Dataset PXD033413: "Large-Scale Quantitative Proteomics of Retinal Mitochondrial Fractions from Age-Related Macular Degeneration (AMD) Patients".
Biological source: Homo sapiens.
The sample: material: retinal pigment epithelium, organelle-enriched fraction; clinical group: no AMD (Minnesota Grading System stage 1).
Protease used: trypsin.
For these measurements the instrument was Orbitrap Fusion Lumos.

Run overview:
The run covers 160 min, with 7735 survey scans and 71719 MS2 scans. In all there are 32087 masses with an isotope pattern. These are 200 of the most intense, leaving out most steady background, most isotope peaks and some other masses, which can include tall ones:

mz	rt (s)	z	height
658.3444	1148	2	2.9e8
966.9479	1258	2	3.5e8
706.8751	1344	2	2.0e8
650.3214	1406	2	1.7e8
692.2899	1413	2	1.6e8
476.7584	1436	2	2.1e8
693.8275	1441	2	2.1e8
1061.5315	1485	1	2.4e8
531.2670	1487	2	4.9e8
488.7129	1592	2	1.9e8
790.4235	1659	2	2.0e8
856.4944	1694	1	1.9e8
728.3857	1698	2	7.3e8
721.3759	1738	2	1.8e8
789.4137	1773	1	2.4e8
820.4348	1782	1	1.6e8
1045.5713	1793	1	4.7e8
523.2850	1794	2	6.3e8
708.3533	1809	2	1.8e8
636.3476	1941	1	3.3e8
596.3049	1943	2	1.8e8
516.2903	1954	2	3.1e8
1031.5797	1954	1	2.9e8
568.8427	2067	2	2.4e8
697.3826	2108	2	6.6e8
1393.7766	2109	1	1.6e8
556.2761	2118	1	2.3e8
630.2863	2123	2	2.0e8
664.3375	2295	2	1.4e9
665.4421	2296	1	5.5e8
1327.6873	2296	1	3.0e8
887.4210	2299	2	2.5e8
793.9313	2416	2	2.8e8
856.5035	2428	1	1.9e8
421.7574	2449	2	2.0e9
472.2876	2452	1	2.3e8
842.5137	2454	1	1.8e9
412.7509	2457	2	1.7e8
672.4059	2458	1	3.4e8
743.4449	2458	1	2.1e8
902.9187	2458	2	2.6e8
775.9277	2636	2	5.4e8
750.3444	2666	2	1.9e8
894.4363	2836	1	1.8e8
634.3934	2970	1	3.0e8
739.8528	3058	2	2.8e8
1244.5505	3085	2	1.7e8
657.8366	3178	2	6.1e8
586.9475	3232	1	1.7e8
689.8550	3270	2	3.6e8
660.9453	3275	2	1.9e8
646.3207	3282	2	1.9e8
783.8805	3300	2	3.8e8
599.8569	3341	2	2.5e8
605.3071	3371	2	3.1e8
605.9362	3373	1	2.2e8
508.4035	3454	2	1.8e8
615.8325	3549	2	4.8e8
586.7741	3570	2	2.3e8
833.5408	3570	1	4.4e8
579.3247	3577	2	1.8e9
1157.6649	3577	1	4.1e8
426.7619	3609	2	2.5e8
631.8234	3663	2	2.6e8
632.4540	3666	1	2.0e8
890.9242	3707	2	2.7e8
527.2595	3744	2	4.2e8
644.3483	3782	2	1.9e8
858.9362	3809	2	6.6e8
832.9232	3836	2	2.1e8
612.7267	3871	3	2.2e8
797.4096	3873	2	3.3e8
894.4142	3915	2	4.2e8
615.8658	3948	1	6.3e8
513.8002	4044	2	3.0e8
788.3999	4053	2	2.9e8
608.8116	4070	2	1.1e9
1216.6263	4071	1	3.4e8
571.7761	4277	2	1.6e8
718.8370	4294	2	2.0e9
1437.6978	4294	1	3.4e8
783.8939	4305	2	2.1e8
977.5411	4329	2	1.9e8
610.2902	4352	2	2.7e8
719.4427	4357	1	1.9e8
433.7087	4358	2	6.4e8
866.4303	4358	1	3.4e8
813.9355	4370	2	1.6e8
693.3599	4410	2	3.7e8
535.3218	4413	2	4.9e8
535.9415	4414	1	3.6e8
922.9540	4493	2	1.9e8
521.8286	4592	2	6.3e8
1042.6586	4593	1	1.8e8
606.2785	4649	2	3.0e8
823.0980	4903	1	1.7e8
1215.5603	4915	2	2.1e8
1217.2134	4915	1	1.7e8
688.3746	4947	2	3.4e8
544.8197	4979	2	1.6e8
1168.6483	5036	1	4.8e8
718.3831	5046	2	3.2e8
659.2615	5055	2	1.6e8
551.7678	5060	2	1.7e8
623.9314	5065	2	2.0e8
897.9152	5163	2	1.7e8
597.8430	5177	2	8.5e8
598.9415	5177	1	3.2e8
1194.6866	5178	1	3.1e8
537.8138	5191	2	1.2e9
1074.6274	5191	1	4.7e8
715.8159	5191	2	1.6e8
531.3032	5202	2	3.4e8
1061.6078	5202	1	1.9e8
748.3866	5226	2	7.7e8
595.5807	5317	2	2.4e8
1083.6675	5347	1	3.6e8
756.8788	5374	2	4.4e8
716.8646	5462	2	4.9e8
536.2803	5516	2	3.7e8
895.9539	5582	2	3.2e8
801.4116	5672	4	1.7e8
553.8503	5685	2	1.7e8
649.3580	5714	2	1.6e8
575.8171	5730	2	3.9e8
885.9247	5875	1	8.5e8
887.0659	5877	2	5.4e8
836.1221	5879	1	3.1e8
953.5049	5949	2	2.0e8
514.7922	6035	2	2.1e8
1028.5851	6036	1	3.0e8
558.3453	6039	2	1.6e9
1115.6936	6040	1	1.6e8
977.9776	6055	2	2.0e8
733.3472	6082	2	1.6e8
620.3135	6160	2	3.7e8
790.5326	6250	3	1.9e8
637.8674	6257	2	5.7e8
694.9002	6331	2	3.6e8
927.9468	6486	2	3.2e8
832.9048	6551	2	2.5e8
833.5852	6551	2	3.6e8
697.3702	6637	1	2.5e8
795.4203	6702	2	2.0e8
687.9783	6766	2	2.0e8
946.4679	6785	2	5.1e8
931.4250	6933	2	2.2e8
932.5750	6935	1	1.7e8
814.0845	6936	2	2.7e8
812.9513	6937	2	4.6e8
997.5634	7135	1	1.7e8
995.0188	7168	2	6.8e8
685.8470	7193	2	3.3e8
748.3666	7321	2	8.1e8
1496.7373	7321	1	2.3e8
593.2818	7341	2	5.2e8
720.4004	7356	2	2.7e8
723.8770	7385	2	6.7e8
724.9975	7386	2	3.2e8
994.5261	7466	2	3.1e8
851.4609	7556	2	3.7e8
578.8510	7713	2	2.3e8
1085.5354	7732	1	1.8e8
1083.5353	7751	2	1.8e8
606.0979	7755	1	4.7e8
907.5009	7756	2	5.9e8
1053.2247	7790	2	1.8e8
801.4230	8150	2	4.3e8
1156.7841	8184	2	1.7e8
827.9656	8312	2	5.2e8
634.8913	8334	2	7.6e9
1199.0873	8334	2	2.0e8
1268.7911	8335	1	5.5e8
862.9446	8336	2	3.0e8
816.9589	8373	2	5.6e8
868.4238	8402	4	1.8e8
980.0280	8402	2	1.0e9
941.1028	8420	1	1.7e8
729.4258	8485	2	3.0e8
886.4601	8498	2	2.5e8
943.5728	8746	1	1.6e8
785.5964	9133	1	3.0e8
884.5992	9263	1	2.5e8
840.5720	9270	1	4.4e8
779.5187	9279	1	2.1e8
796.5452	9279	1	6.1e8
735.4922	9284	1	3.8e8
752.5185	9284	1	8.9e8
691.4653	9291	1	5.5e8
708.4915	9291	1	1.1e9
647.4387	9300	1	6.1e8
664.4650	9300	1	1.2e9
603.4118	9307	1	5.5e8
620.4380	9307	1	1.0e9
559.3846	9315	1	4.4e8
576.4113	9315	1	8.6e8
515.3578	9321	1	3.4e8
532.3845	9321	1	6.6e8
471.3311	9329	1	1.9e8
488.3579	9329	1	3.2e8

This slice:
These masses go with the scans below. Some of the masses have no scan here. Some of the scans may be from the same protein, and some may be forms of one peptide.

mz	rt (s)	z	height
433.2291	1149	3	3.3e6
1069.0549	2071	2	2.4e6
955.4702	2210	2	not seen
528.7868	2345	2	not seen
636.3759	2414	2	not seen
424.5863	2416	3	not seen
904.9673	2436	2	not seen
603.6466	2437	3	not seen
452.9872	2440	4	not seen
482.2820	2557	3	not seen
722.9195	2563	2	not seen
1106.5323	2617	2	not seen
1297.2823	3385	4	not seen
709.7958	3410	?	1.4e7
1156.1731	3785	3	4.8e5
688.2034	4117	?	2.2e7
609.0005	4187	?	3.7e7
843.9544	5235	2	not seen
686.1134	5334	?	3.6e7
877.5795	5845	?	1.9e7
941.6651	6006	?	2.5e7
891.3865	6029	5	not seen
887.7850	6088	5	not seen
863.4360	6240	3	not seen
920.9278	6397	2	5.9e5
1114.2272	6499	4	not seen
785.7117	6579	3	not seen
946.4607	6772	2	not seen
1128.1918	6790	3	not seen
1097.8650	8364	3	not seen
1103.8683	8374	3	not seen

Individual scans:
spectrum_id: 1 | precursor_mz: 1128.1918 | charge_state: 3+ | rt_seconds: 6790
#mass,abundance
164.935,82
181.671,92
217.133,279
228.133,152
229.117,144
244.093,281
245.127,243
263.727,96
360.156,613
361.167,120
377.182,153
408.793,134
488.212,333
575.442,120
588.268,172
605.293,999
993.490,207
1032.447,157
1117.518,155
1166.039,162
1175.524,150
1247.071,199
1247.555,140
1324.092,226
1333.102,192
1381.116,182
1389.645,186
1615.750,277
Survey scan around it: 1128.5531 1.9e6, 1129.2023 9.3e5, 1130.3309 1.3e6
Fragment annotation: 605.293 [y5], 993.490 [b9], 1615.750 [b14], 1117.518 [b19(2+)], 1247.071 [b22(2+) +DGS], 1333.102 [b24(2+) +AT], 1389.645 [b25(2+) +I], 228.133 [y2-H2O], 229.117 [y2-NH3], 588.268 [y5-NH3], 1166.039 [b20-H2O(2+)], 1324.092 [b24-H2O(2+)], 217.133 [int PF-CO], 244.093 [int DQ], 245.127 [int PF], 360.156 [int PFD], 488.212 [int PFDQ]
Interpretation: GVSLTNHHFYDESKPFTC[Carbamidomethyl]LDGSATIPFDQV (uncertain, 60%)

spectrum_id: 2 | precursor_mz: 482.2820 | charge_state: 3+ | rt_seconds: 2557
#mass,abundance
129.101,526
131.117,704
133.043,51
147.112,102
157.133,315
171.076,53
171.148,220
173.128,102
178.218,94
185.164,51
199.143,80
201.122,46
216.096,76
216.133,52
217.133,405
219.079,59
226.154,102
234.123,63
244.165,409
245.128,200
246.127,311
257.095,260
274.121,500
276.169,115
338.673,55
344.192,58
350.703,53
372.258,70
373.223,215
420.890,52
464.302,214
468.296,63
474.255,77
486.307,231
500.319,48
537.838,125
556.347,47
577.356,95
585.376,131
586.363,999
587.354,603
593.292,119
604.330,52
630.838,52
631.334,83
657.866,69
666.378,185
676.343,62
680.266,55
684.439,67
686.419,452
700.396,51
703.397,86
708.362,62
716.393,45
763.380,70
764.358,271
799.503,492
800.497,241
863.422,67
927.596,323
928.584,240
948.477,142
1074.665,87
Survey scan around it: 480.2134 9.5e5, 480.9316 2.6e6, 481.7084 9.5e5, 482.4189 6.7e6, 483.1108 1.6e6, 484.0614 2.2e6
Fragment annotation: 147.112 [y1 +K], 244.165 [y2 +P], 372.258 [y3 +K], 500.319 [y4 +Q], 587.354 [y5 +S], 686.419 [y6 +V], 799.503 [y7 +L], 927.596 [y8 +K], 464.302 [y8(2+)], 1074.665 [y9 +F], 537.838 [y9(2+)], 586.363 [y10(2+) +P], 666.378 [y11(2+) +C[Carbamidomethyl]], 274.121 [b2 +LC[Carbamidomethyl]], 129.101 [y1-H2O], 226.154 [y2-H2O], 577.356 [y10-H2O(2+)], 657.866 [y11-NH3(2+)], 246.127 [a2], 216.096 [int SQ], 217.133 [int PF-CO], 245.128 [int PF], 276.169 [int FK], 344.192 [int SQK], 373.223 [int PFK], 486.307 [int PFKL], 585.376 [int PFKLV], 133.043 [immonium C(cam)]
Interpretation: LC[Carbamidomethyl]PFKLVSQKPK (secure, 99%)

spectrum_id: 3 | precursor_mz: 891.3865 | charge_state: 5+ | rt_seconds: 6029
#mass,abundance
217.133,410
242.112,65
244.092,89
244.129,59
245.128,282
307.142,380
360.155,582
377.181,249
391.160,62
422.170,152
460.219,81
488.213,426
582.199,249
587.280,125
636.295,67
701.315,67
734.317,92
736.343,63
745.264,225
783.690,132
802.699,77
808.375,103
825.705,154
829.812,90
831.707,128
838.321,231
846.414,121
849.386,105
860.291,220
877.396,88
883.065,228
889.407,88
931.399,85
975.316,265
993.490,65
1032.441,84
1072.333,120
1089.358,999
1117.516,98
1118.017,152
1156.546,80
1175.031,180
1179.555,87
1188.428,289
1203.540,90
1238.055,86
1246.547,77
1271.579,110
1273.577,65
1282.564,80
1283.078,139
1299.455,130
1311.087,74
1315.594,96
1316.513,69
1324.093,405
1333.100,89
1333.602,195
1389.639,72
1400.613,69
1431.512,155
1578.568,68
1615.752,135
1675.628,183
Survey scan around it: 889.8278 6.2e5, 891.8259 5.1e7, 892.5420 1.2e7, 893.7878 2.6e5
Fragment annotation: 307.142 [y2 +C[Carbamidomethyl]K], 422.170 [y3 +D], 582.199 [y4 +C[Carbamidomethyl]], 745.264 [y5 +Y], 860.291 [y6 +D], 975.316 [y7 +D], 1089.358 [y8 +N], 1188.428 [y9 +V], 1431.512 [y11 +DQ], 1578.568 [y12 +F], 1675.628 [y13 +P], 838.321 [y13(2+)], 244.129 [b3 +GVS], 846.414 [b8], 993.490 [b9 +F], 1156.546 [b10 +Y], 1271.579 [b11 +D], 636.295 [b11(2+)], 1400.613 [b12 +E], 1615.752 [b14 +SK], 808.375 [b14(2+)], 1117.516 [b19(2+)], 1175.031 [b20(2+) +D], 783.690 [b20(3+)], 1203.540 [b21(2+) +G], 802.699 [b21(3+)], 831.707 [b22(3+) +S], 1282.564 [b23(2+) +A], 1333.100 [b24(2+) +T], 1389.639 [b25(2+) +I], 1072.333 [y8-NH3], 1299.455 [y10-NH3], 829.812 [y13-NH3(2+)], 1238.055 [b22-H2O(2+)], 1273.577 [b23-H2O(2+)], 1324.093 [b24-H2O(2+)], 217.133 [int PF-CO], 244.092 [int DQ], 245.128 [int PF], 360.155 [int PFD], 391.160 [int FDQ], 488.213 [int PFDQ], 587.280 [int PFDQV], 734.317 [int PFTC[Carbamidomethyl]LD], 1118.017 [b19(2+) isotope], 1333.602 [b24(2+) isotope]
Interpretation: GVSLTNHHFYDESKPFTC[Carbamidomethyl]LDGSATIPFDQVNDDYC[Carbamidomethyl]DC[Carbamidomethyl]K (secure, 99%)

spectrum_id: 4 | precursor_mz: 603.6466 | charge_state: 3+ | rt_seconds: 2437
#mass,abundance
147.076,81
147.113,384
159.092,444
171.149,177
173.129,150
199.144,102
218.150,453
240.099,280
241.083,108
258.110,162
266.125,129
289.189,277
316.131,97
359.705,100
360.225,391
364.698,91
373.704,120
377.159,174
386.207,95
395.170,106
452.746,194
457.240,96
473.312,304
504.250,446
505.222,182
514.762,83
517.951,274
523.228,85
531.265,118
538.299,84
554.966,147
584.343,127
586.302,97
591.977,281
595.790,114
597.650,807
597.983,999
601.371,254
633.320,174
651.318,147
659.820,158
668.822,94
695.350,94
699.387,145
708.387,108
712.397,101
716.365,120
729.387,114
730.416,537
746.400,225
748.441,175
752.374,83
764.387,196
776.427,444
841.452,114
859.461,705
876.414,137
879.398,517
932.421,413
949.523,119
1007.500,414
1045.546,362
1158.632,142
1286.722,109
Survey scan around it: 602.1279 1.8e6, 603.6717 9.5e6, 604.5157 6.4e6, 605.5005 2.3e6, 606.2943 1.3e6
Fragment annotation: 147.113 [y1 +K], 218.150 [y2 +A], 289.189 [y3 +A], 360.225 [y4 +A], 473.312 [y5 +L], 601.371 [y6 +Q], 730.416 [y7 +E], 859.461 [y8 +E], 1045.546 [y9 +W], 1158.632 [y10 +L], 1286.722 [y11 +K], 776.427 [y13(2+) +HQ], 517.951 [y13(3+)], 258.110 [b2 +EQ], 395.170 [b3 +H], 523.228 [b4 +Q], 651.318 [b5 +K], 668.822 [b10(2+)], 584.343 [y6-NH3], 712.397 [y7-H2O], 841.452 [y8-H2O], 514.762 [y9-NH3(2+)], 699.387 [y12-NH3(2+)], 240.099 [b2-H2O], 241.083 [b2-NH3], 377.159 [b3-H2O], 505.222 [b4-H2O], 633.320 [b5-H2O], 746.400 [b6-H2O], 373.704 [b6-H2O(2+)], 531.265 [b8-H2O(2+)], 595.790 [b9-H2O(2+)], 659.820 [b10-H2O(2+)], 716.365 [b11-H2O(2+)], 752.374 [b12-NH3(2+)], 597.650 [p-H2O(3+)], 597.983 [p-NH3(3+)], 266.125 [int QH], 316.131 [int WE], 159.092 [immonium W]
Interpretation: EQHQKLWEEQLAAAK (secure, 99%)

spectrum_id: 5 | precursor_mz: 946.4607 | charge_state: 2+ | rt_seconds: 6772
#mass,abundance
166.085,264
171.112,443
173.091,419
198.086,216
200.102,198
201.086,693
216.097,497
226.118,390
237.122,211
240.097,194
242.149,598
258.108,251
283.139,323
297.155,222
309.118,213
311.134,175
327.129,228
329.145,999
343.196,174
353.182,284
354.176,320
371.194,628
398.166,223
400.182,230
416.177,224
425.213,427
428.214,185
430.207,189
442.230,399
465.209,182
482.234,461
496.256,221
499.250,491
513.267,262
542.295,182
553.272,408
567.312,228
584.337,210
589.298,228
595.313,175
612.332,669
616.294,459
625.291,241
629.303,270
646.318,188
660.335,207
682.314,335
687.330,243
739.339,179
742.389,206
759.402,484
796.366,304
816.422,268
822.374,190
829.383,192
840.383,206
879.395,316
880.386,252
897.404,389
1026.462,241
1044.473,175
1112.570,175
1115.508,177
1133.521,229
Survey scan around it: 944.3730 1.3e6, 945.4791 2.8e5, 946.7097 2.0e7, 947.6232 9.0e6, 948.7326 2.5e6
Fragment annotation: 166.085 [y1 +F], 237.122 [y2 +A], 1133.521 [y11], 171.112 [b2 +AV], 242.149 [b3 +A], 371.194 [b4 +E], 499.250 [b5 +Q], 612.332 [b6 +L], 759.402 [b7 +F], 816.422 [b8 +G], 1112.570 [b11 +PQA], 1115.508 [y11-H2O], 353.182 [b4-H2O], 595.313 [b6-NH3], 343.196 [a4], 584.337 [a6], 283.139 [int GPQ], 297.155 [int PQA], 311.134 [int AEQ-H2O], 329.145 [int AEQ], 354.176 [int GPQA], 400.182 [int AQAE], 416.177 [int AENT], 425.213 [int PQAQ], 428.214 [int VAEQ], 430.207 [int FGPQ], 442.230 [int AEQL], 625.291 [int PQAQAE]
Interpretation: AVAEQLFGPQAQAENTAF (secure, 99%)

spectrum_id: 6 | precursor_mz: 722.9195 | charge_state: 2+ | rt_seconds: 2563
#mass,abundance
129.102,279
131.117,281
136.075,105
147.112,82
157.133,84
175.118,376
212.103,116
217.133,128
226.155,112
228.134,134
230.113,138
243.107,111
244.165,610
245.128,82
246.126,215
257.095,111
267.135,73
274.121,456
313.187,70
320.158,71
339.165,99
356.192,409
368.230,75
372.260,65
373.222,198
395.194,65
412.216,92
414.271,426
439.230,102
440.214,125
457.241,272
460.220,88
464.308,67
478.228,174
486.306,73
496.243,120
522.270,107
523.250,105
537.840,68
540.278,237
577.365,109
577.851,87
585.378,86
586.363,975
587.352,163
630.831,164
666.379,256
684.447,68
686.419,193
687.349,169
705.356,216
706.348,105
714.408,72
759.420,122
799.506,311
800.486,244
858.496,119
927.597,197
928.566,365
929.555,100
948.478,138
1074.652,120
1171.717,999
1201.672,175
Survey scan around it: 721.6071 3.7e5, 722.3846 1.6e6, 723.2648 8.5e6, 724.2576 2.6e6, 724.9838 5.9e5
Same neutral mass as scan 2, at another charge and at about the same time. The peaks in common include that scan's y6, y7, y8, y8(2+), y9, y9(2+), y10(2+) and y11(2+).
Fragment annotation: 147.112 [y1 +K], 244.165 [y2 +P], 372.260 [y3 +K], 587.352 [y5 +SQ], 686.419 [y6 +V], 799.506 [y7 +L], 927.597 [y8 +K], 464.308 [y8(2+)], 1074.652 [y9 +F], 537.840 [y9(2+)], 1171.717 [y10 +P], 586.363 [y10(2+)], 666.379 [y11(2+) +C[Carbamidomethyl]], 274.121 [b2 +LC[Carbamidomethyl]], 759.420 [b6], 858.496 [b7 +V], 1201.672 [b10 +SQK], 129.102 [y1-H2O], 226.155 [y2-H2O], 577.365 [y10-H2O(2+)], 577.851 [y10-NH3(2+)], 246.126 [a2], 714.408 [p-NH3(2+)], 217.133 [int PF-CO], 245.128 [int PF], 373.222 [int PFK], 486.306 [int PFKL], 585.378 [int PFKLV]
Interpretation: LC[Carbamidomethyl]PFKLVSQKPK (secure, 99%)

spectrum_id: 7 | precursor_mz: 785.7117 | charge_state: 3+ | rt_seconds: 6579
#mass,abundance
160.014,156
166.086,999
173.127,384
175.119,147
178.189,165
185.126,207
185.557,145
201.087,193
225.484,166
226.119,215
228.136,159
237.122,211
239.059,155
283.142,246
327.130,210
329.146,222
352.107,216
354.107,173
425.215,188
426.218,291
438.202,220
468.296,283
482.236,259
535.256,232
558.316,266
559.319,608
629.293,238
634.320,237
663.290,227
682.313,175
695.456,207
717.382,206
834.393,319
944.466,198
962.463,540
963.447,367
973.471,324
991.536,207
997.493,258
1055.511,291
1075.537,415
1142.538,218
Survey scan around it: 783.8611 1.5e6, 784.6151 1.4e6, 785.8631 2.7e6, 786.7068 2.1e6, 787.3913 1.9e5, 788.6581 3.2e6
Against scan 5, this peptide measures about 463.21 Da heavier. Recurring here: scan 5's y1 and y2. Moved by the same mass: scan 5's b2 to 634.320 (b6 here), b4 to 834.393 (b8 here), b5 to 962.463 (b9 here), b6 to 1075.537 (b10 here).
Fragment annotation: 166.086 [y1 +F], 237.122 [y2 +A], 535.256 [b5], 634.320 [b6 +V], 834.393 [b8 +AE], 962.463 [b9 +Q], 1075.537 [b10 +L], 944.466 [b9-H2O], 283.142 [int GPQ], 329.146 [int AEQ], 425.215 [int PQAQ]
Interpretation: YDGKAVAEQLFGPQAQAENTAF (probable, 90%)

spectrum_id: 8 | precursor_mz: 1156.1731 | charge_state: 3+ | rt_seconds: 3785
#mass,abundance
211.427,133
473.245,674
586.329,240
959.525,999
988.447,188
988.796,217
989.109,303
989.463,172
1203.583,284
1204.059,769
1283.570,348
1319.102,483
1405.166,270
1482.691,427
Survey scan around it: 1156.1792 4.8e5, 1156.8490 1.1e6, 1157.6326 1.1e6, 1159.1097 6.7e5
Fragment annotation: 473.245 [y4], 586.329 [y5 +I], 959.525 [y8 +PLY], 1203.583 [y21(2+)], 1283.570 [y22(2+) +C[Carbamidomethyl]], 1319.102 [y23(2+) +A], 1405.166 [y25(2+) +TA]
Interpretation: DGSDEPGTAAC[Carbamidomethyl]PN[Ammonia-loss]GSFHC[Carbamidomethyl]TNTGYKPLYIPSNR (outside chance, 20%) / DGSDEPGTAAC[Carbamidomethyl]PNGSFHC[Carbamidomethyl]TN[Ammonia-loss]TGYKPLYIPSNR (outside chance, 20%)

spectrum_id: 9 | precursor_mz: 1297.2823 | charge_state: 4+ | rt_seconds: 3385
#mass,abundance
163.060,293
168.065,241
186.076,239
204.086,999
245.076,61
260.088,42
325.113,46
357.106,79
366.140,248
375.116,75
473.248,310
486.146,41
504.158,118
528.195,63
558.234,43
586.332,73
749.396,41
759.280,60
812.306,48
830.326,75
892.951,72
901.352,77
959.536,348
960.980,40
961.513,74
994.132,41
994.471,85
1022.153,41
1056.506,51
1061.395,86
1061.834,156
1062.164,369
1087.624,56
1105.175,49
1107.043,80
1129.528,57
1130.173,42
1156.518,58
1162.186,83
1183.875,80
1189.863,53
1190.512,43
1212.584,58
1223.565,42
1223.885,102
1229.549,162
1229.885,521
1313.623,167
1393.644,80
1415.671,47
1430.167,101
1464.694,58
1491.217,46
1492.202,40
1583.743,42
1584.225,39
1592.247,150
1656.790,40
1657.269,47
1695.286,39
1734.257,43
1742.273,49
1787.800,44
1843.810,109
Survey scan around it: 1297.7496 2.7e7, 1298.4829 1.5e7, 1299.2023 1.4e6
Fragment annotation: 473.248 [y4], 586.332 [y5 +I], 749.396 [y6 +Y], 959.536 [y8 +PL], 1087.624 [y9 +K], 960.980 [y16(2+)], 994.132 [y27(3+)], 260.088 [b3 +DGS], 375.116 [b4 +D], 504.158 [b5 +E], 759.280 [b8 +PGT], 830.326 [b9 +A], 901.352 [b10 +A], 1061.395 [b11 +C[Carbamidomethyl]], 357.106 [b4-H2O], 486.146 [b5-H2O], 812.306 [b9-H2O], 168.065 [ox HexNAc-2H2O], 186.076 [ox HexNAc-H2O], 204.086 [ox HexNAc], 366.140 [ox HexHexNAc], 528.195 [ox Hex2HexNAc], 1229.549 [Y1(3+)], 1742.273 [Y0(2+)], 1843.810 [Y1(2+)], 245.076 [int DE], 558.234 [int PGTAAC[Carbamidomethyl]], 994.471 [y27(3+) isotope], 1229.885 [Y1(3+) isotope]
Interpretation: DGSDEPGTAAC[Carbamidomethyl]PN[Glycan:HexNAc2Hex8]GSFHC[Carbamidomethyl]TNTGYKPLYIPSNR (probable, 90%)

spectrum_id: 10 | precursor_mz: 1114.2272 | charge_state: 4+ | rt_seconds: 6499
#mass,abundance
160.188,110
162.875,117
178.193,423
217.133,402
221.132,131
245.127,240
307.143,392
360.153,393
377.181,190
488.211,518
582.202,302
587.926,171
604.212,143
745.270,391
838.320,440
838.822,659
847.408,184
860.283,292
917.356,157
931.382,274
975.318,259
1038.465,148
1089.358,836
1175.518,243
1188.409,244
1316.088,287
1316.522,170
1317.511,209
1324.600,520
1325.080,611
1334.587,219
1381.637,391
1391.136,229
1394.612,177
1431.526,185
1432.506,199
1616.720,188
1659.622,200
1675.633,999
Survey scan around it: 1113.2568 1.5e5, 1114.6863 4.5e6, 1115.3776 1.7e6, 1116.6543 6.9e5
Compared with scan 3, the neutral mass is about 0.98 Da heavier. Shared peaks include that scan's y5, y6, y7, y8, y9, y11, y13 and y13(2+). Moved by the same mass, divided by the ion's charge: scan 3's b8 to 847.408, b14 to 1616.720, b20(2+) to 1175.518.
Fragment annotation: 307.143 [y2 +C[Carbamidomethyl]K], 582.202 [y4 +C[Carbamidomethyl]D], 745.270 [y5 +Y], 860.283 [y6 +D], 975.318 [y7 +D], 1089.358 [y8 +N], 1188.409 [y9 +V], 1431.526 [y11 +DQ], 1675.633 [y13 +PF], 838.320 [y13(2+)], 847.408 [b8], 1616.720 [b14], 1175.518 [b20(2+)], 1324.600 [b24-H2O(2+)], 1325.080 [b24-NH3(2+)], 1381.637 [b25-NH3(2+)], 217.133 [int PF-CO], 245.127 [int PF], 360.153 [int PFD], 488.211 [int PFDQ], 838.822 [y13(2+) isotope]
Interpretation: GVSLTN[Deamidated]HHFYDESKPFTC[Carbamidomethyl]LDGSATIPFDQVNDDYC[Carbamidomethyl]DC[Carbamidomethyl]K (favoured, 75%)

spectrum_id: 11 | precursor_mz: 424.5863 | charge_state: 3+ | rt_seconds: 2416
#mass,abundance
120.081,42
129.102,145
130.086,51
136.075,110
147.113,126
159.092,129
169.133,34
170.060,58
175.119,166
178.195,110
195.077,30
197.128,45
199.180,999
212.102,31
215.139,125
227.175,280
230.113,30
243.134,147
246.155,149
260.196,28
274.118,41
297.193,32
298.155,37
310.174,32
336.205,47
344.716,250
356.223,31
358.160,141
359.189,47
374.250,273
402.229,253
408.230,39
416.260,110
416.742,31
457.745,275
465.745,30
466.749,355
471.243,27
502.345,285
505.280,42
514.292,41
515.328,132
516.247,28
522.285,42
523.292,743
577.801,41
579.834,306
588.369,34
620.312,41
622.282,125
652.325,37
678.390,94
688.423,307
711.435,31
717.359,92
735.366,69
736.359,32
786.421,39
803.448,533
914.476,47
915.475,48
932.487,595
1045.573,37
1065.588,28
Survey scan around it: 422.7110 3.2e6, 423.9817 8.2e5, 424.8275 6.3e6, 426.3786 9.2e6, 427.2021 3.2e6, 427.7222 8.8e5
Fragment annotation: 175.119 [y1 +R], 246.155 [y2 +A], 374.250 [y3 +K], 502.345 [y4 +K], 688.423 [y5 +W], 344.716 [y5(2+)], 803.448 [y6 +D], 402.229 [y6(2+)], 932.487 [y7 +E], 466.749 [y7(2+)], 1045.573 [y8 +I], 523.292 [y8(2+)], 579.834 [y9(2+) +L], 227.175 [b2 +IL], 336.205 [y5-NH3(2+)], 786.421 [y6-NH3], 914.476 [y7-H2O], 915.475 [y7-NH3], 457.745 [y7-H2O(2+)], 199.180 [a2], 215.139 [int IE-CO], 243.134 [int IE], 358.160 [int IED], 471.243 [int LIED], 159.092 [immonium W]
Interpretation: ILIEDWKKAR (secure, 99%)

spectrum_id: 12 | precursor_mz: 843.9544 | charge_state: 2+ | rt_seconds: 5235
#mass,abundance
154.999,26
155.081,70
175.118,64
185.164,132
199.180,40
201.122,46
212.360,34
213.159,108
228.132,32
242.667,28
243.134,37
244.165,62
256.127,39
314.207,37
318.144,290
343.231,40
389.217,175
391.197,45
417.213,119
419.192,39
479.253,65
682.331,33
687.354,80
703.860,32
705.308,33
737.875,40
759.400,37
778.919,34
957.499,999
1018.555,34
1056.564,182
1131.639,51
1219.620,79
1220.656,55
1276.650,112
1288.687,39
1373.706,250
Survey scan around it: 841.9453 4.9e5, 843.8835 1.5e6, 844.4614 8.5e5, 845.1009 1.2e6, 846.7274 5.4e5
Fragment annotation: 175.118 [y1 +R], 759.400 [y6], 957.499 [y8 +PT], 479.253 [y8(2+)], 1056.564 [y9 +V], 1219.620 [y10 +Y], 1276.650 [y11 +G], 1373.706 [y12 +P], 687.354 [y12(2+)], 737.875 [y13(2+) +T], 213.159 [b2 +LV], 314.207 [b3 +T], 185.164 [a2], 155.081 [int PG], 201.122 [int VT], 256.127 [int TPG], 318.144 [int PGY], 417.213 [int PGYV], 419.192 [int TPGY]
Interpretation: LVTPGYVPTEQDVLR (secure, 99%)

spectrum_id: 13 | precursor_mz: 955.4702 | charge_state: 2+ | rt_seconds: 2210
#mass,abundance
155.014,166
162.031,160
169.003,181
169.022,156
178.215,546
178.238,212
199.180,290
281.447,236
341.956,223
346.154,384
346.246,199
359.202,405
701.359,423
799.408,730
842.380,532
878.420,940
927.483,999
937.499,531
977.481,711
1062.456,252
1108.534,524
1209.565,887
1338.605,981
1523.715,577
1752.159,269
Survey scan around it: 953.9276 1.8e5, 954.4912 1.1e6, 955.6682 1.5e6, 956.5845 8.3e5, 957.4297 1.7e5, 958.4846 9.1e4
Fragment annotation: 359.202 [y3 +PSR], 878.420 [y8], 977.481 [y9 +V], 1108.534 [y10 +M], 1209.565 [y11 +T], 1338.605 [y12 +E], 1523.715 [y14 +GK], 842.380 [y15(2+) +C[Carbamidomethyl]], 701.359 [b6], 199.180 [a2], 346.154 [int C[Carbamidomethyl]GK]
Interpretation: LLC[Carbamidomethyl]GKETMVTSTTEPSR (secure, 99%)

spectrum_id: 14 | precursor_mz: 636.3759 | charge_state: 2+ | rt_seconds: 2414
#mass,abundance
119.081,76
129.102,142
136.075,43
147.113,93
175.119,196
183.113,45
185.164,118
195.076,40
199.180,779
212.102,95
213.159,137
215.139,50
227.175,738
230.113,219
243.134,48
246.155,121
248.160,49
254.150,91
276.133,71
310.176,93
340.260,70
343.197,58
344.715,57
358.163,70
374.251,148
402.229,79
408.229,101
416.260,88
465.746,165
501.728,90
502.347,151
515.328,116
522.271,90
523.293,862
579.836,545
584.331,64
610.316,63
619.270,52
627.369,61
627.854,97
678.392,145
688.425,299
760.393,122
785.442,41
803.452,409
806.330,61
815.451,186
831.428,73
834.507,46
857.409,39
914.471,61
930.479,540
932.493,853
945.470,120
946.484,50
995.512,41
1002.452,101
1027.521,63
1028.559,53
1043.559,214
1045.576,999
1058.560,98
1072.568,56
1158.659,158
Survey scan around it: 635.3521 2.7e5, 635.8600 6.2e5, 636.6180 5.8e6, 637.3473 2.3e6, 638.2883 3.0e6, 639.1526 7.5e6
The same neutral mass as scan 11, at another charge and at about the same time. The peaks in common include scan 11's y5, y5(2+), y6, y6(2+), y7, y8, y8(2+) and y9(2+).
Fragment annotation: 175.119 [y1 +R], 246.155 [y2 +A], 374.251 [y3 +K], 502.347 [y4 +K], 688.425 [y5 +W], 344.715 [y5(2+)], 803.452 [y6 +D], 402.229 [y6(2+)], 932.493 [y7 +E], 1045.576 [y8 +I], 523.293 [y8(2+)], 1158.659 [y9 +L], 579.836 [y9(2+)], 227.175 [b2 +IL], 340.260 [b3 +I], 584.331 [b5 +ED], 785.442 [y6-H2O], 1028.559 [y8-NH3], 199.180 [a2], 627.369 [p-H2O(2+)], 215.139 [int IE-CO], 243.134 [int IE], 358.163 [int IED]
Interpretation: ILIEDWKKAR (secure, 99%)

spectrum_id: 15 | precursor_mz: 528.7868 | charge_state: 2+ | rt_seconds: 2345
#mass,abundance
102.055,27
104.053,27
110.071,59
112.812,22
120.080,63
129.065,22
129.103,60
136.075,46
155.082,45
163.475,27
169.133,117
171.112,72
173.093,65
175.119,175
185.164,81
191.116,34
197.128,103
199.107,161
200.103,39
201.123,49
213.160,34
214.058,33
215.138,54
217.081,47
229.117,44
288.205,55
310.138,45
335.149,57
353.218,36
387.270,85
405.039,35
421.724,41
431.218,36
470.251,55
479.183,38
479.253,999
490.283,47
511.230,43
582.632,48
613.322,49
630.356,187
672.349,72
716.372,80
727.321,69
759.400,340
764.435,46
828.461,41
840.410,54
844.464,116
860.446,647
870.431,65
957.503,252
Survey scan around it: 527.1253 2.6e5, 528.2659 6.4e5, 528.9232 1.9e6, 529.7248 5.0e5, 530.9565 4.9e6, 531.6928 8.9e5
Against scan 12, the neutral mass is about 630.34 Da lighter. Shared peaks include that scan's y1, y6, y8 and y8(2+).
Fragment annotation: 175.119 [y1 +R], 288.205 [y2 +L], 387.270 [y3 +V], 630.356 [y5 +QD], 759.400 [y6 +E], 860.446 [y7 +T], 957.503 [y8 +P], 479.253 [y8(2+)], 197.128 [b2 +VP], 421.724 [y7-H2O(2+)], 470.251 [y8-H2O(2+)], 169.133 [a2], 171.112 [int PT-CO], 185.164 [int VL-CO], 199.107 [int PT], 213.160 [int VL], 102.055 [immonium E]
Interpretation: VPTEQDVLR (secure, 99%)

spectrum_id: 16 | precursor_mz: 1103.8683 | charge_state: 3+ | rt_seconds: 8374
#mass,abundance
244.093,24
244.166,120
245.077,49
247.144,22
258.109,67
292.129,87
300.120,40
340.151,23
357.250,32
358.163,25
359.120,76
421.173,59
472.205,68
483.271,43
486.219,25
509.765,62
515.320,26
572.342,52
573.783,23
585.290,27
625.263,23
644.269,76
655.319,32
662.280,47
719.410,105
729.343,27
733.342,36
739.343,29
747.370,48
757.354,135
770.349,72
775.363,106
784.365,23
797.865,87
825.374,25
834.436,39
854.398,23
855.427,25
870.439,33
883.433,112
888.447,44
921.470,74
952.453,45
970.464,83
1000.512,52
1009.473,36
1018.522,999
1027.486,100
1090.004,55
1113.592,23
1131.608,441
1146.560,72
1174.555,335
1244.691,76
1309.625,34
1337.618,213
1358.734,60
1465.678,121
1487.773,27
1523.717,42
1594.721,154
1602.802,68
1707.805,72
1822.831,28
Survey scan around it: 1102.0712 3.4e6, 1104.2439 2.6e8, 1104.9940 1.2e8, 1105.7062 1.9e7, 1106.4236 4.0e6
Fragment annotation: 244.166 [y2 +PK], 357.250 [y3 +L], 515.320 [y5 +GT], 572.342 [y6 +G], 719.410 [y7 +F], 834.436 [y8 +D], 921.470 [y9 +S], 1018.522 [y10 +P], 509.765 [y10(2+)], 1131.608 [y11 +L], 1244.691 [y12 +I], 1358.734 [y13 +N], 1487.773 [y14 +E], 1602.802 [y15 +D], 247.144 [b2 +VF], 483.271 [b4 +VH], 655.319 [b6 +GD], 770.349 [b7 +D], 883.433 [b8 +L], 970.464 [b9 +S], 1027.486 [b10 +G], 1174.555 [b11 +F], 1337.618 [b12 +Y], 1465.678 [b13 +Q], 733.342 [b13(2+)], 1594.721 [b14 +E], 797.865 [b14(2+)], 1707.805 [b15 +I], 854.398 [b15(2+)], 1822.831 [b16 +D], 1090.004 [b19(2+) +ENI], 1000.512 [y10-H2O], 1113.592 [y11-H2O], 1523.717 [y28-NH3(2+)], 952.453 [b9-H2O], 1009.473 [b10-H2O], 1146.560 [a11], 1309.625 [a12], 244.093 [int EN], 245.077 [int DE], 258.109 [int QE], 292.129 [int YQ], 300.120 [int PSD], 340.151 [int EID-H2O], 358.163 [int EID], 359.120 [int DEN], 421.173 [int YQE], 472.205 [int IDEN], 486.219 [int QEID]
Interpretation: VFVHGDDLSGFYQEIDENILPSDFGGTLPK (secure, 99%)

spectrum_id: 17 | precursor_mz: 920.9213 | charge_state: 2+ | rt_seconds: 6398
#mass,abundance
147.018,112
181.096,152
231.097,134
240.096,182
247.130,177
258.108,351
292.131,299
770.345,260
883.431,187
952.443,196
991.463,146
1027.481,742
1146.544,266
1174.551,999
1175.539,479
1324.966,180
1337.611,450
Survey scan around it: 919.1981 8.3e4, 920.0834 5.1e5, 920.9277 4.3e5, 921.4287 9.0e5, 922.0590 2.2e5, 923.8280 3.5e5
Compared with scan 16, the neutral mass is about 1468.76 Da lighter. The peaks in common include that scan's b7, b8, b10, b11 and b12.
Fragment annotation: 247.130 [y2 +ID], 770.345 [b7], 883.431 [b8 +L], 1027.481 [b10 +SG], 1174.551 [b11 +F], 1337.611 [b12 +Y], 952.443 [b9-H2O], 240.096 [int QE-H2O], 258.108 [int QE], 292.131 [int YQ]
Interpretation: VFVHGDDLSGFYQEID (probable, 90%)

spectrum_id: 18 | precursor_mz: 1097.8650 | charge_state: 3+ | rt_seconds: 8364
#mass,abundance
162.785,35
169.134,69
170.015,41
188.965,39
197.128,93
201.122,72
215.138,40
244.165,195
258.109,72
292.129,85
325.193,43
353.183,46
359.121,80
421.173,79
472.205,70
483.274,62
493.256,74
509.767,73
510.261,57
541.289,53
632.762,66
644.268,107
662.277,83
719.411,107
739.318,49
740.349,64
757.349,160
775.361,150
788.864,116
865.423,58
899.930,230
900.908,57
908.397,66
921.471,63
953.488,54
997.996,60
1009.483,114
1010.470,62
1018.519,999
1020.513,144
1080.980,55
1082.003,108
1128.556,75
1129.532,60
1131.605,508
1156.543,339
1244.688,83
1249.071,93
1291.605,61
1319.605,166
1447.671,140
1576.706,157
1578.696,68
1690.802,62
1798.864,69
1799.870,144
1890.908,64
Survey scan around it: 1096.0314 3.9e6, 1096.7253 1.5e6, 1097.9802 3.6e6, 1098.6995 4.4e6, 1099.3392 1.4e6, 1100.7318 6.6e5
Fragment annotation: 244.165 [y2 +PK], 719.411 [y7], 921.471 [y9 +SD], 1018.519 [y10 +P], 509.767 [y10(2+)], 1131.605 [y11 +L], 1244.688 [y12 +I], 483.274 [b4], 865.423 [b8], 1009.483 [b10 +SG], 1156.543 [b11 +F], 1319.605 [b12 +Y], 1447.671 [b13 +Q], 1576.706 [b14 +E], 788.864 [b14(2+)], 1128.556 [b20-H2O(2+)], 1291.605 [a12], 197.128 [int TL-H2O], 201.122 [int LS], 215.138 [int TL], 258.109 [int QE], 292.129 [int YQ], 359.121 [int DEN], 421.173 [int YQE], 472.205 [int IDEN]
Interpretation: VFVHGD[Dehydrated]DLSGFYQEIDENILPSDFGGTLPK (outside chance, 20%) / VFVHGDD[Dehydrated]LSGFYQEIDENILPSDFGGTLPK (outside chance, 20%)

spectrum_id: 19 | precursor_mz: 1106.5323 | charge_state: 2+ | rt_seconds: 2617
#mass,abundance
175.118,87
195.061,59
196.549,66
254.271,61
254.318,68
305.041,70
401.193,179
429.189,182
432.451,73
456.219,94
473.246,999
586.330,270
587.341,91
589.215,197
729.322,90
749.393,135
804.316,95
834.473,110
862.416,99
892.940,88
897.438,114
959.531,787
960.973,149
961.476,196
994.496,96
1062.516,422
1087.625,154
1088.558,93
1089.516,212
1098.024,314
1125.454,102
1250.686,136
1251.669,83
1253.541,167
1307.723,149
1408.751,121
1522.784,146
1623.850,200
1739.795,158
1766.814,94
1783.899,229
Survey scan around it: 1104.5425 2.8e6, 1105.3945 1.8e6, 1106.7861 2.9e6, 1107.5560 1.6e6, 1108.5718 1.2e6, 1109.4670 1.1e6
Fragment annotation: 175.118 [y1 +R], 473.246 [y4 +PSN], 586.330 [y5 +I], 749.393 [y6 +Y], 959.531 [y8 +PL], 1087.625 [y9 +K], 1250.686 [y10 +Y], 1307.723 [y11 +G], 1408.751 [y12 +T], 1522.784 [y13 +N], 1623.850 [y14 +T], 1783.899 [y15 +C[Carbamidomethyl]], 960.973 [y16(2+) +H], 429.189 [b4], 589.215 [b5 +C[Carbamidomethyl]], 804.316 [b7 +TN], 1125.454 [b10 +TGY], 1253.541 [b11 +K], 1739.795 [b15], 456.219 [y4-NH3], 401.193 [a4], 1098.024 [p-NH3(2+)], 961.476 [y16(2+) isotope]
Interpretation: GSFHC[Carbamidomethyl]TNTGYKPLYIPSNR (secure, 99%)

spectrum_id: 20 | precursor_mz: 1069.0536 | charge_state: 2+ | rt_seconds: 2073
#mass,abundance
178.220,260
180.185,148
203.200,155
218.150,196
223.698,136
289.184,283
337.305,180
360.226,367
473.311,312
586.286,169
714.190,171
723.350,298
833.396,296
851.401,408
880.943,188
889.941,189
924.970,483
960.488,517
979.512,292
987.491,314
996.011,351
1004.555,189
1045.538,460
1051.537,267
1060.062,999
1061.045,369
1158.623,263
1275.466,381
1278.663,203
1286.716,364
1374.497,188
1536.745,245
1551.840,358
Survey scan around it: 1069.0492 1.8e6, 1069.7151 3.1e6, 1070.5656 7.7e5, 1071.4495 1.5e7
Compared with scan 4, the neutral mass is about 328.17 Da heavier. The peaks in common include that scan's y2, y3, y4, y5, y9, y10 and y11. Shifted by that mass: that scan's b2 to 586.286 (b5 here), b3 to 723.350 (b6 here), b4 to 851.401 (b7 here), b5 to 979.512 (b8 here).
Fragment annotation: 218.150 [y2 +AK], 289.184 [y3 +A], 360.226 [y4 +A], 473.311 [y5 +L], 1045.538 [y9], 1158.623 [y10 +L], 1286.716 [y11 +K], 1551.840 [y13 +HQ], 586.286 [b5], 723.350 [b6 +H], 851.401 [b7 +Q], 979.512 [b8 +K], 1278.663 [b10 +LW], 1536.745 [b12 +EE], 924.970 [b15(2+) +QLA], 960.488 [b16(2+) +A], 996.011 [b17(2+) +A], 833.396 [b7-H2O], 880.943 [b14-NH3(2+)], 987.491 [b17-NH3(2+)], 1060.062 [p-H2O(2+)]
Interpretation: EAKEQHQKLWEEQLAAAK (secure, 99%)

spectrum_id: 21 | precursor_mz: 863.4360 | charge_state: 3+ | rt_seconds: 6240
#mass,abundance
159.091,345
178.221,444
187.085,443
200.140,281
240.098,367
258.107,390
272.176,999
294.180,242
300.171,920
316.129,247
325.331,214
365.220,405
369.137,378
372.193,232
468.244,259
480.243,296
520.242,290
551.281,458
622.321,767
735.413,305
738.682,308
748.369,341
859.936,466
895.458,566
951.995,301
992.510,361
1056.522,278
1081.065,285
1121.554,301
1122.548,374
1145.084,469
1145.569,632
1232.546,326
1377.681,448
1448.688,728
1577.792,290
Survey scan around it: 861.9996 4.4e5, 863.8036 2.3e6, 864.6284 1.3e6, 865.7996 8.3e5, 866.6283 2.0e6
Fragment annotation: 294.180 [y2 +FK], 365.220 [y3 +A], 480.243 [y4 +D], 551.281 [y5 +A], 622.321 [y6 +A], 735.413 [y7 +L], 992.510 [y9 +QE], 1121.554 [y10 +E], 1377.681 [y12 +QQ], 1448.688 [y13 +A], 859.936 [y16(2+) +AAK], 895.458 [y17(2+) +A], 951.995 [y18(2+) +L], 1145.084 [y21(2+) +EEQ], 300.171 [b2 +LW], 272.176 [a2], 200.140 [int AK], 240.098 [int EQ-H2O], 258.107 [int EQ], 316.129 [int WE], 159.091 [immonium W], 1122.548 [y10 isotope]
Interpretation: LWEEQLAAAKAQQEQELAADAFK (secure, 99%)

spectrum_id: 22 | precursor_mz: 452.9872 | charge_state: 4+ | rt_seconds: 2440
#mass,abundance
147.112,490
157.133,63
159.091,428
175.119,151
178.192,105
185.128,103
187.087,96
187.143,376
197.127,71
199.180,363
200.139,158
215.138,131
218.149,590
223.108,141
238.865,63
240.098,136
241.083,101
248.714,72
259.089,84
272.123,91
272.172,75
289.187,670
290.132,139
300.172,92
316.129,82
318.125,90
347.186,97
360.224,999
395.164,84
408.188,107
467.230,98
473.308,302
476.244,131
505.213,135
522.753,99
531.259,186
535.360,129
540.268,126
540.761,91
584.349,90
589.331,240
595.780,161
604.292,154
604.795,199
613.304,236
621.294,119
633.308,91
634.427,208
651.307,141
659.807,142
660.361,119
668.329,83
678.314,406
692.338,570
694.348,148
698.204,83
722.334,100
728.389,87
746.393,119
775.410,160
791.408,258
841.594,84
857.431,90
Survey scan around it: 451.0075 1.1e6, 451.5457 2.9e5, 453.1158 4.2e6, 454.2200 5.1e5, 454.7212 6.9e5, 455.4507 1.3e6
The same neutral mass as scan 4, in a different charge state and at about the same time. Recurring here: that scan's b3, y1, y2, y3, y4 and y5.
Fragment annotation: 147.112 [y1 +K], 218.149 [y2 +A], 289.187 [y3 +A], 360.224 [y4 +A], 473.308 [y5 +L], 395.164 [b3 +EQH], 540.268 [b8(2+)], 604.795 [b9(2+) +E], 531.259 [b13(3+)], 200.139 [y2-H2O], 584.349 [y6-NH3], 240.098 [b2-H2O], 241.083 [b2-NH3], 505.213 [b4-H2O], 633.308 [b5-H2O], 746.393 [b6-H2O], 467.230 [b7-NH3(2+)], 595.780 [b9-H2O(2+)], 659.807 [b10-H2O(2+)], 157.133 [int LA-CO], 185.128 [int LA], 300.172 [int LW], 316.129 [int WE], 159.091 [immonium W]
Interpretation: EQHQKLWEEQLAAAK (secure, 99%)

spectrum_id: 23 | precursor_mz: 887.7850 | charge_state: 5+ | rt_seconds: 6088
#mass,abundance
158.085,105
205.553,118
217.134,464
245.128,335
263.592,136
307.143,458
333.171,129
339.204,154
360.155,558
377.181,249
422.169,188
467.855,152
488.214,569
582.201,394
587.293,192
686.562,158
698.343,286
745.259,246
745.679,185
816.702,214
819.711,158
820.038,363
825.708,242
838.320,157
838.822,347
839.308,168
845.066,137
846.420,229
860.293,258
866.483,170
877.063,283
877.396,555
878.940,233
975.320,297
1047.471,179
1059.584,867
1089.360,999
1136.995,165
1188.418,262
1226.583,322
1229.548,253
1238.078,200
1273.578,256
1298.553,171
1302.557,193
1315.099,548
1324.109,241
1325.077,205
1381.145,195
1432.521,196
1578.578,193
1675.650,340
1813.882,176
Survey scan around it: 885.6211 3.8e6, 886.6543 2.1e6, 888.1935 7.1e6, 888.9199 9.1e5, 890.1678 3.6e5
Fragment annotation: -
Interpretation: no peptide assigned

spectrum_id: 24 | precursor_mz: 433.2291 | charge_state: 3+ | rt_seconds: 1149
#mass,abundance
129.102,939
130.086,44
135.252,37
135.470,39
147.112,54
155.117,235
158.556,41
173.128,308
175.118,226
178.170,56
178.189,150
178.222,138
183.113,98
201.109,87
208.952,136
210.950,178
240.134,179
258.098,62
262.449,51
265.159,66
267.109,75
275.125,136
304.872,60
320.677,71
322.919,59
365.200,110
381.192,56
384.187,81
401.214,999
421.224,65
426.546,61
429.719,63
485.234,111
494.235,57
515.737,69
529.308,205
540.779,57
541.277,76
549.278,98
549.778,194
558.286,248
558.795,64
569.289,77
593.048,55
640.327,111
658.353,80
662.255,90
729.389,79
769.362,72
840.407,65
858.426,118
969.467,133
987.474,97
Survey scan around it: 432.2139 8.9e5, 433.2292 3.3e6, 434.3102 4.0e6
Fragment annotation: 175.118 [y1 +R], 401.214 [y3 +PE], 201.109 [y3(2+)], 529.308 [y4 +K], 265.159 [y4(2+)], 658.353 [y5 +E], 729.389 [y6 +A], 365.200 [y6(2+)], 858.426 [y7 +E], 429.719 [y7(2+)], 987.474 [y8 +E], 494.235 [y8(2+)], 558.286 [y9(2+) +K], 183.113 [b2 +T[Dehydrated]V], 569.289 [b5 +KEE], 640.327 [b6 +A], 769.362 [b7 +E], 384.187 [y3-NH3], 320.677 [y5-H2O(2+)], 840.407 [y7-H2O], 969.467 [y8-H2O], 485.234 [y8-H2O(2+)], 549.278 [y9-H2O(2+)], 549.778 [y9-NH3(2+)], 155.117 [a2]
Interpretation: T[Dehydrated]VKEEAEKPER (probable, 85%)

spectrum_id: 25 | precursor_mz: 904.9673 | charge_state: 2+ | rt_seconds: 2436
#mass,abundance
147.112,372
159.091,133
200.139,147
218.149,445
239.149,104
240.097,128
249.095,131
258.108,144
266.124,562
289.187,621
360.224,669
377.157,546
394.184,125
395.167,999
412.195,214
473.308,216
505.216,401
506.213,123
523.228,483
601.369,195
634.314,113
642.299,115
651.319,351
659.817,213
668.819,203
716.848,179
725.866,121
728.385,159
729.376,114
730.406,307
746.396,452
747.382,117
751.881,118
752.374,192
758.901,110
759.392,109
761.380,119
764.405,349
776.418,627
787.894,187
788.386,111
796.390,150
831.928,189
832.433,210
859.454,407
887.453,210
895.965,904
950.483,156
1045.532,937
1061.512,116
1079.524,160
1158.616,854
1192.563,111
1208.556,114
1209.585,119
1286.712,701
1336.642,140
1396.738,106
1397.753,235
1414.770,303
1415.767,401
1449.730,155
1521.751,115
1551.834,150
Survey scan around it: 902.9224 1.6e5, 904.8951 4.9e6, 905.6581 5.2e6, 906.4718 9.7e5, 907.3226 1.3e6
Same neutral mass as scan 22, at another charge and at about the same time. Shared peaks include that scan's b3, y1, y2, y3, y4 and y5.
Fragment annotation: 147.112 [y1 +K], 218.149 [y2 +A], 289.187 [y3 +A], 360.224 [y4 +A], 473.308 [y5 +L], 601.369 [y6 +Q], 730.406 [y7 +E], 859.454 [y8 +E], 1045.532 [y9 +W], 1158.616 [y10 +L], 1286.712 [y11 +K], 1414.770 [y12 +Q], 1551.834 [y13 +H], 776.418 [y13(2+)], 258.108 [b2 +EQ], 395.167 [b3 +H], 523.228 [b4 +Q], 651.319 [b5 +K], 764.405 [b6 +L], 950.483 [b7 +W], 1079.524 [b8 +E], 1208.556 [b9 +E], 1336.642 [b10 +Q], 668.819 [b10(2+)], 1449.730 [b11 +L], 796.390 [b13(2+) +AA], 200.139 [y2-H2O], 1397.753 [y12-NH3], 240.097 [b2-H2O], 377.157 [b3-H2O], 505.216 [b4-H2O], 746.396 [b6-H2O], 747.382 [b6-NH3], 1061.512 [b8-H2O], 659.817 [b10-H2O(2+)], 716.848 [b11-NH3(2+)], 751.881 [b12-H2O(2+)], 752.374 [b12-NH3(2+)], 787.894 [b13-NH3(2+)], 895.965 [p-H2O(2+)], 266.124 [int QH], 394.184 [int QHQ], 159.091 [immonium W], 1415.767 [y12 isotope]
Interpretation: EQHQKLWEEQLAAAK (secure, 99%)

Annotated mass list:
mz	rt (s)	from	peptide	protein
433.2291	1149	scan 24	T[Dehydrated]VKEEAEKPER	PRKCSH
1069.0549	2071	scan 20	EAKEQHQKLWEEQLAAAK	PRKCSH
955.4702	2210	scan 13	LLC[Carbamidomethyl]GKETMVTSTTEPSR	PRKCSH
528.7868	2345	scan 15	VPTEQDVLR	GNAT1
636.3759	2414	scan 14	ILIEDWKKAR	PRKCSH
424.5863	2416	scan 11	ILIEDWKKAR	PRKCSH
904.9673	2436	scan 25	EQHQKLWEEQLAAAK	PRKCSH
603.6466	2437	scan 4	EQHQKLWEEQLAAAK	PRKCSH
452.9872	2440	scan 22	EQHQKLWEEQLAAAK	PRKCSH
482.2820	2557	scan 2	LC[Carbamidomethyl]PFKLVSQKPK	PRKCSH
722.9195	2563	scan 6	LC[Carbamidomethyl]PFKLVSQKPK	PRKCSH
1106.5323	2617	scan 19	GSFHC[Carbamidomethyl]TNTGYKPLYIPSNR	PRKCSH
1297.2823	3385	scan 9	DGSDEPGTAAC[Carbamidomethyl]PN[Glycan:HexNAc2Hex8]GSFHC[Carbamidomethyl]TNTGYKPLYIPSNR	PRKCSH
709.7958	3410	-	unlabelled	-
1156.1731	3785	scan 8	DGSDEPGTAAC[Carbamidomethyl]PN[Ammonia-loss]GSFHC[Carbamidomethyl]TNTGYKPLYIPSNR (only a guess)	PRKCSH, if the peptide is right
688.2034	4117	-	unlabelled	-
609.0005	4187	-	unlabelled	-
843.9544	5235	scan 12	LVTPGYVPTEQDVLR	GNAT1
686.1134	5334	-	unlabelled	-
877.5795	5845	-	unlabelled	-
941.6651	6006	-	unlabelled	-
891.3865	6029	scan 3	GVSLTNHHFYDESKPFTC[Carbamidomethyl]LDGSATIPFDQVNDDYC[Carbamidomethyl]DC[Carbamidomethyl]K	PRKCSH
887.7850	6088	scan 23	unlabelled	-
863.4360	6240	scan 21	LWEEQLAAAKAQQEQELAADAFK	PRKCSH
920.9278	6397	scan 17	VFVHGDDLSGFYQEID	RLBP1
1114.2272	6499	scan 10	GVSLTN[Deamidated]HHFYDESKPFTC[Carbamidomethyl]LDGSATIPFDQVNDDYC[Carbamidomethyl]DC[Carbamidomethyl]K (uncertain)	PRKCSH, if the peptide is right
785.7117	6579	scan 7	YDGKAVAEQLFGPQAQAENTAF	RLBP1
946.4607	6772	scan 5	AVAEQLFGPQAQAENTAF	RLBP1
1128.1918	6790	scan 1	GVSLTNHHFYDESKPFTC[Carbamidomethyl]LDGSATIPFDQV (uncertain)	PRKCSH, if the peptide is right
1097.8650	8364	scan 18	VFVHGD[Dehydrated]DLSGFYQEIDENILPSDFGGTLPK (only a guess)	RLBP1, if the peptide is right
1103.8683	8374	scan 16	VFVHGDDLSGFYQEIDENILPSDFGGTLPK	RLBP1

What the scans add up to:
- Scans 2, 3, 4, 6, 9, 11, 13, 14, 19, 20, 21, 22, 24 and 25: 10 peptides of Glucosidase 2 subunit beta (PRKCSH, P14314). These scans cover residues 22-91, 143-152, 178-219, 427-438 and 483-499 of its 528 residues. Scans 1, 8 and 10 may belong here too.
- Scans 5, 7, 16 and 17: 4 peptides of Retinaldehyde-binding protein 1 (RLBP1, P12271). These scans cover residues 266-317 of its 317 residues. Scan 18 may belong here too.
- Scans 12 and 15: 2 peptides of Guanine nucleotide-binding protein G(t) subunit alpha-1 (GNAT1, P11488). These scans cover residues 158-172 of its 350 residues.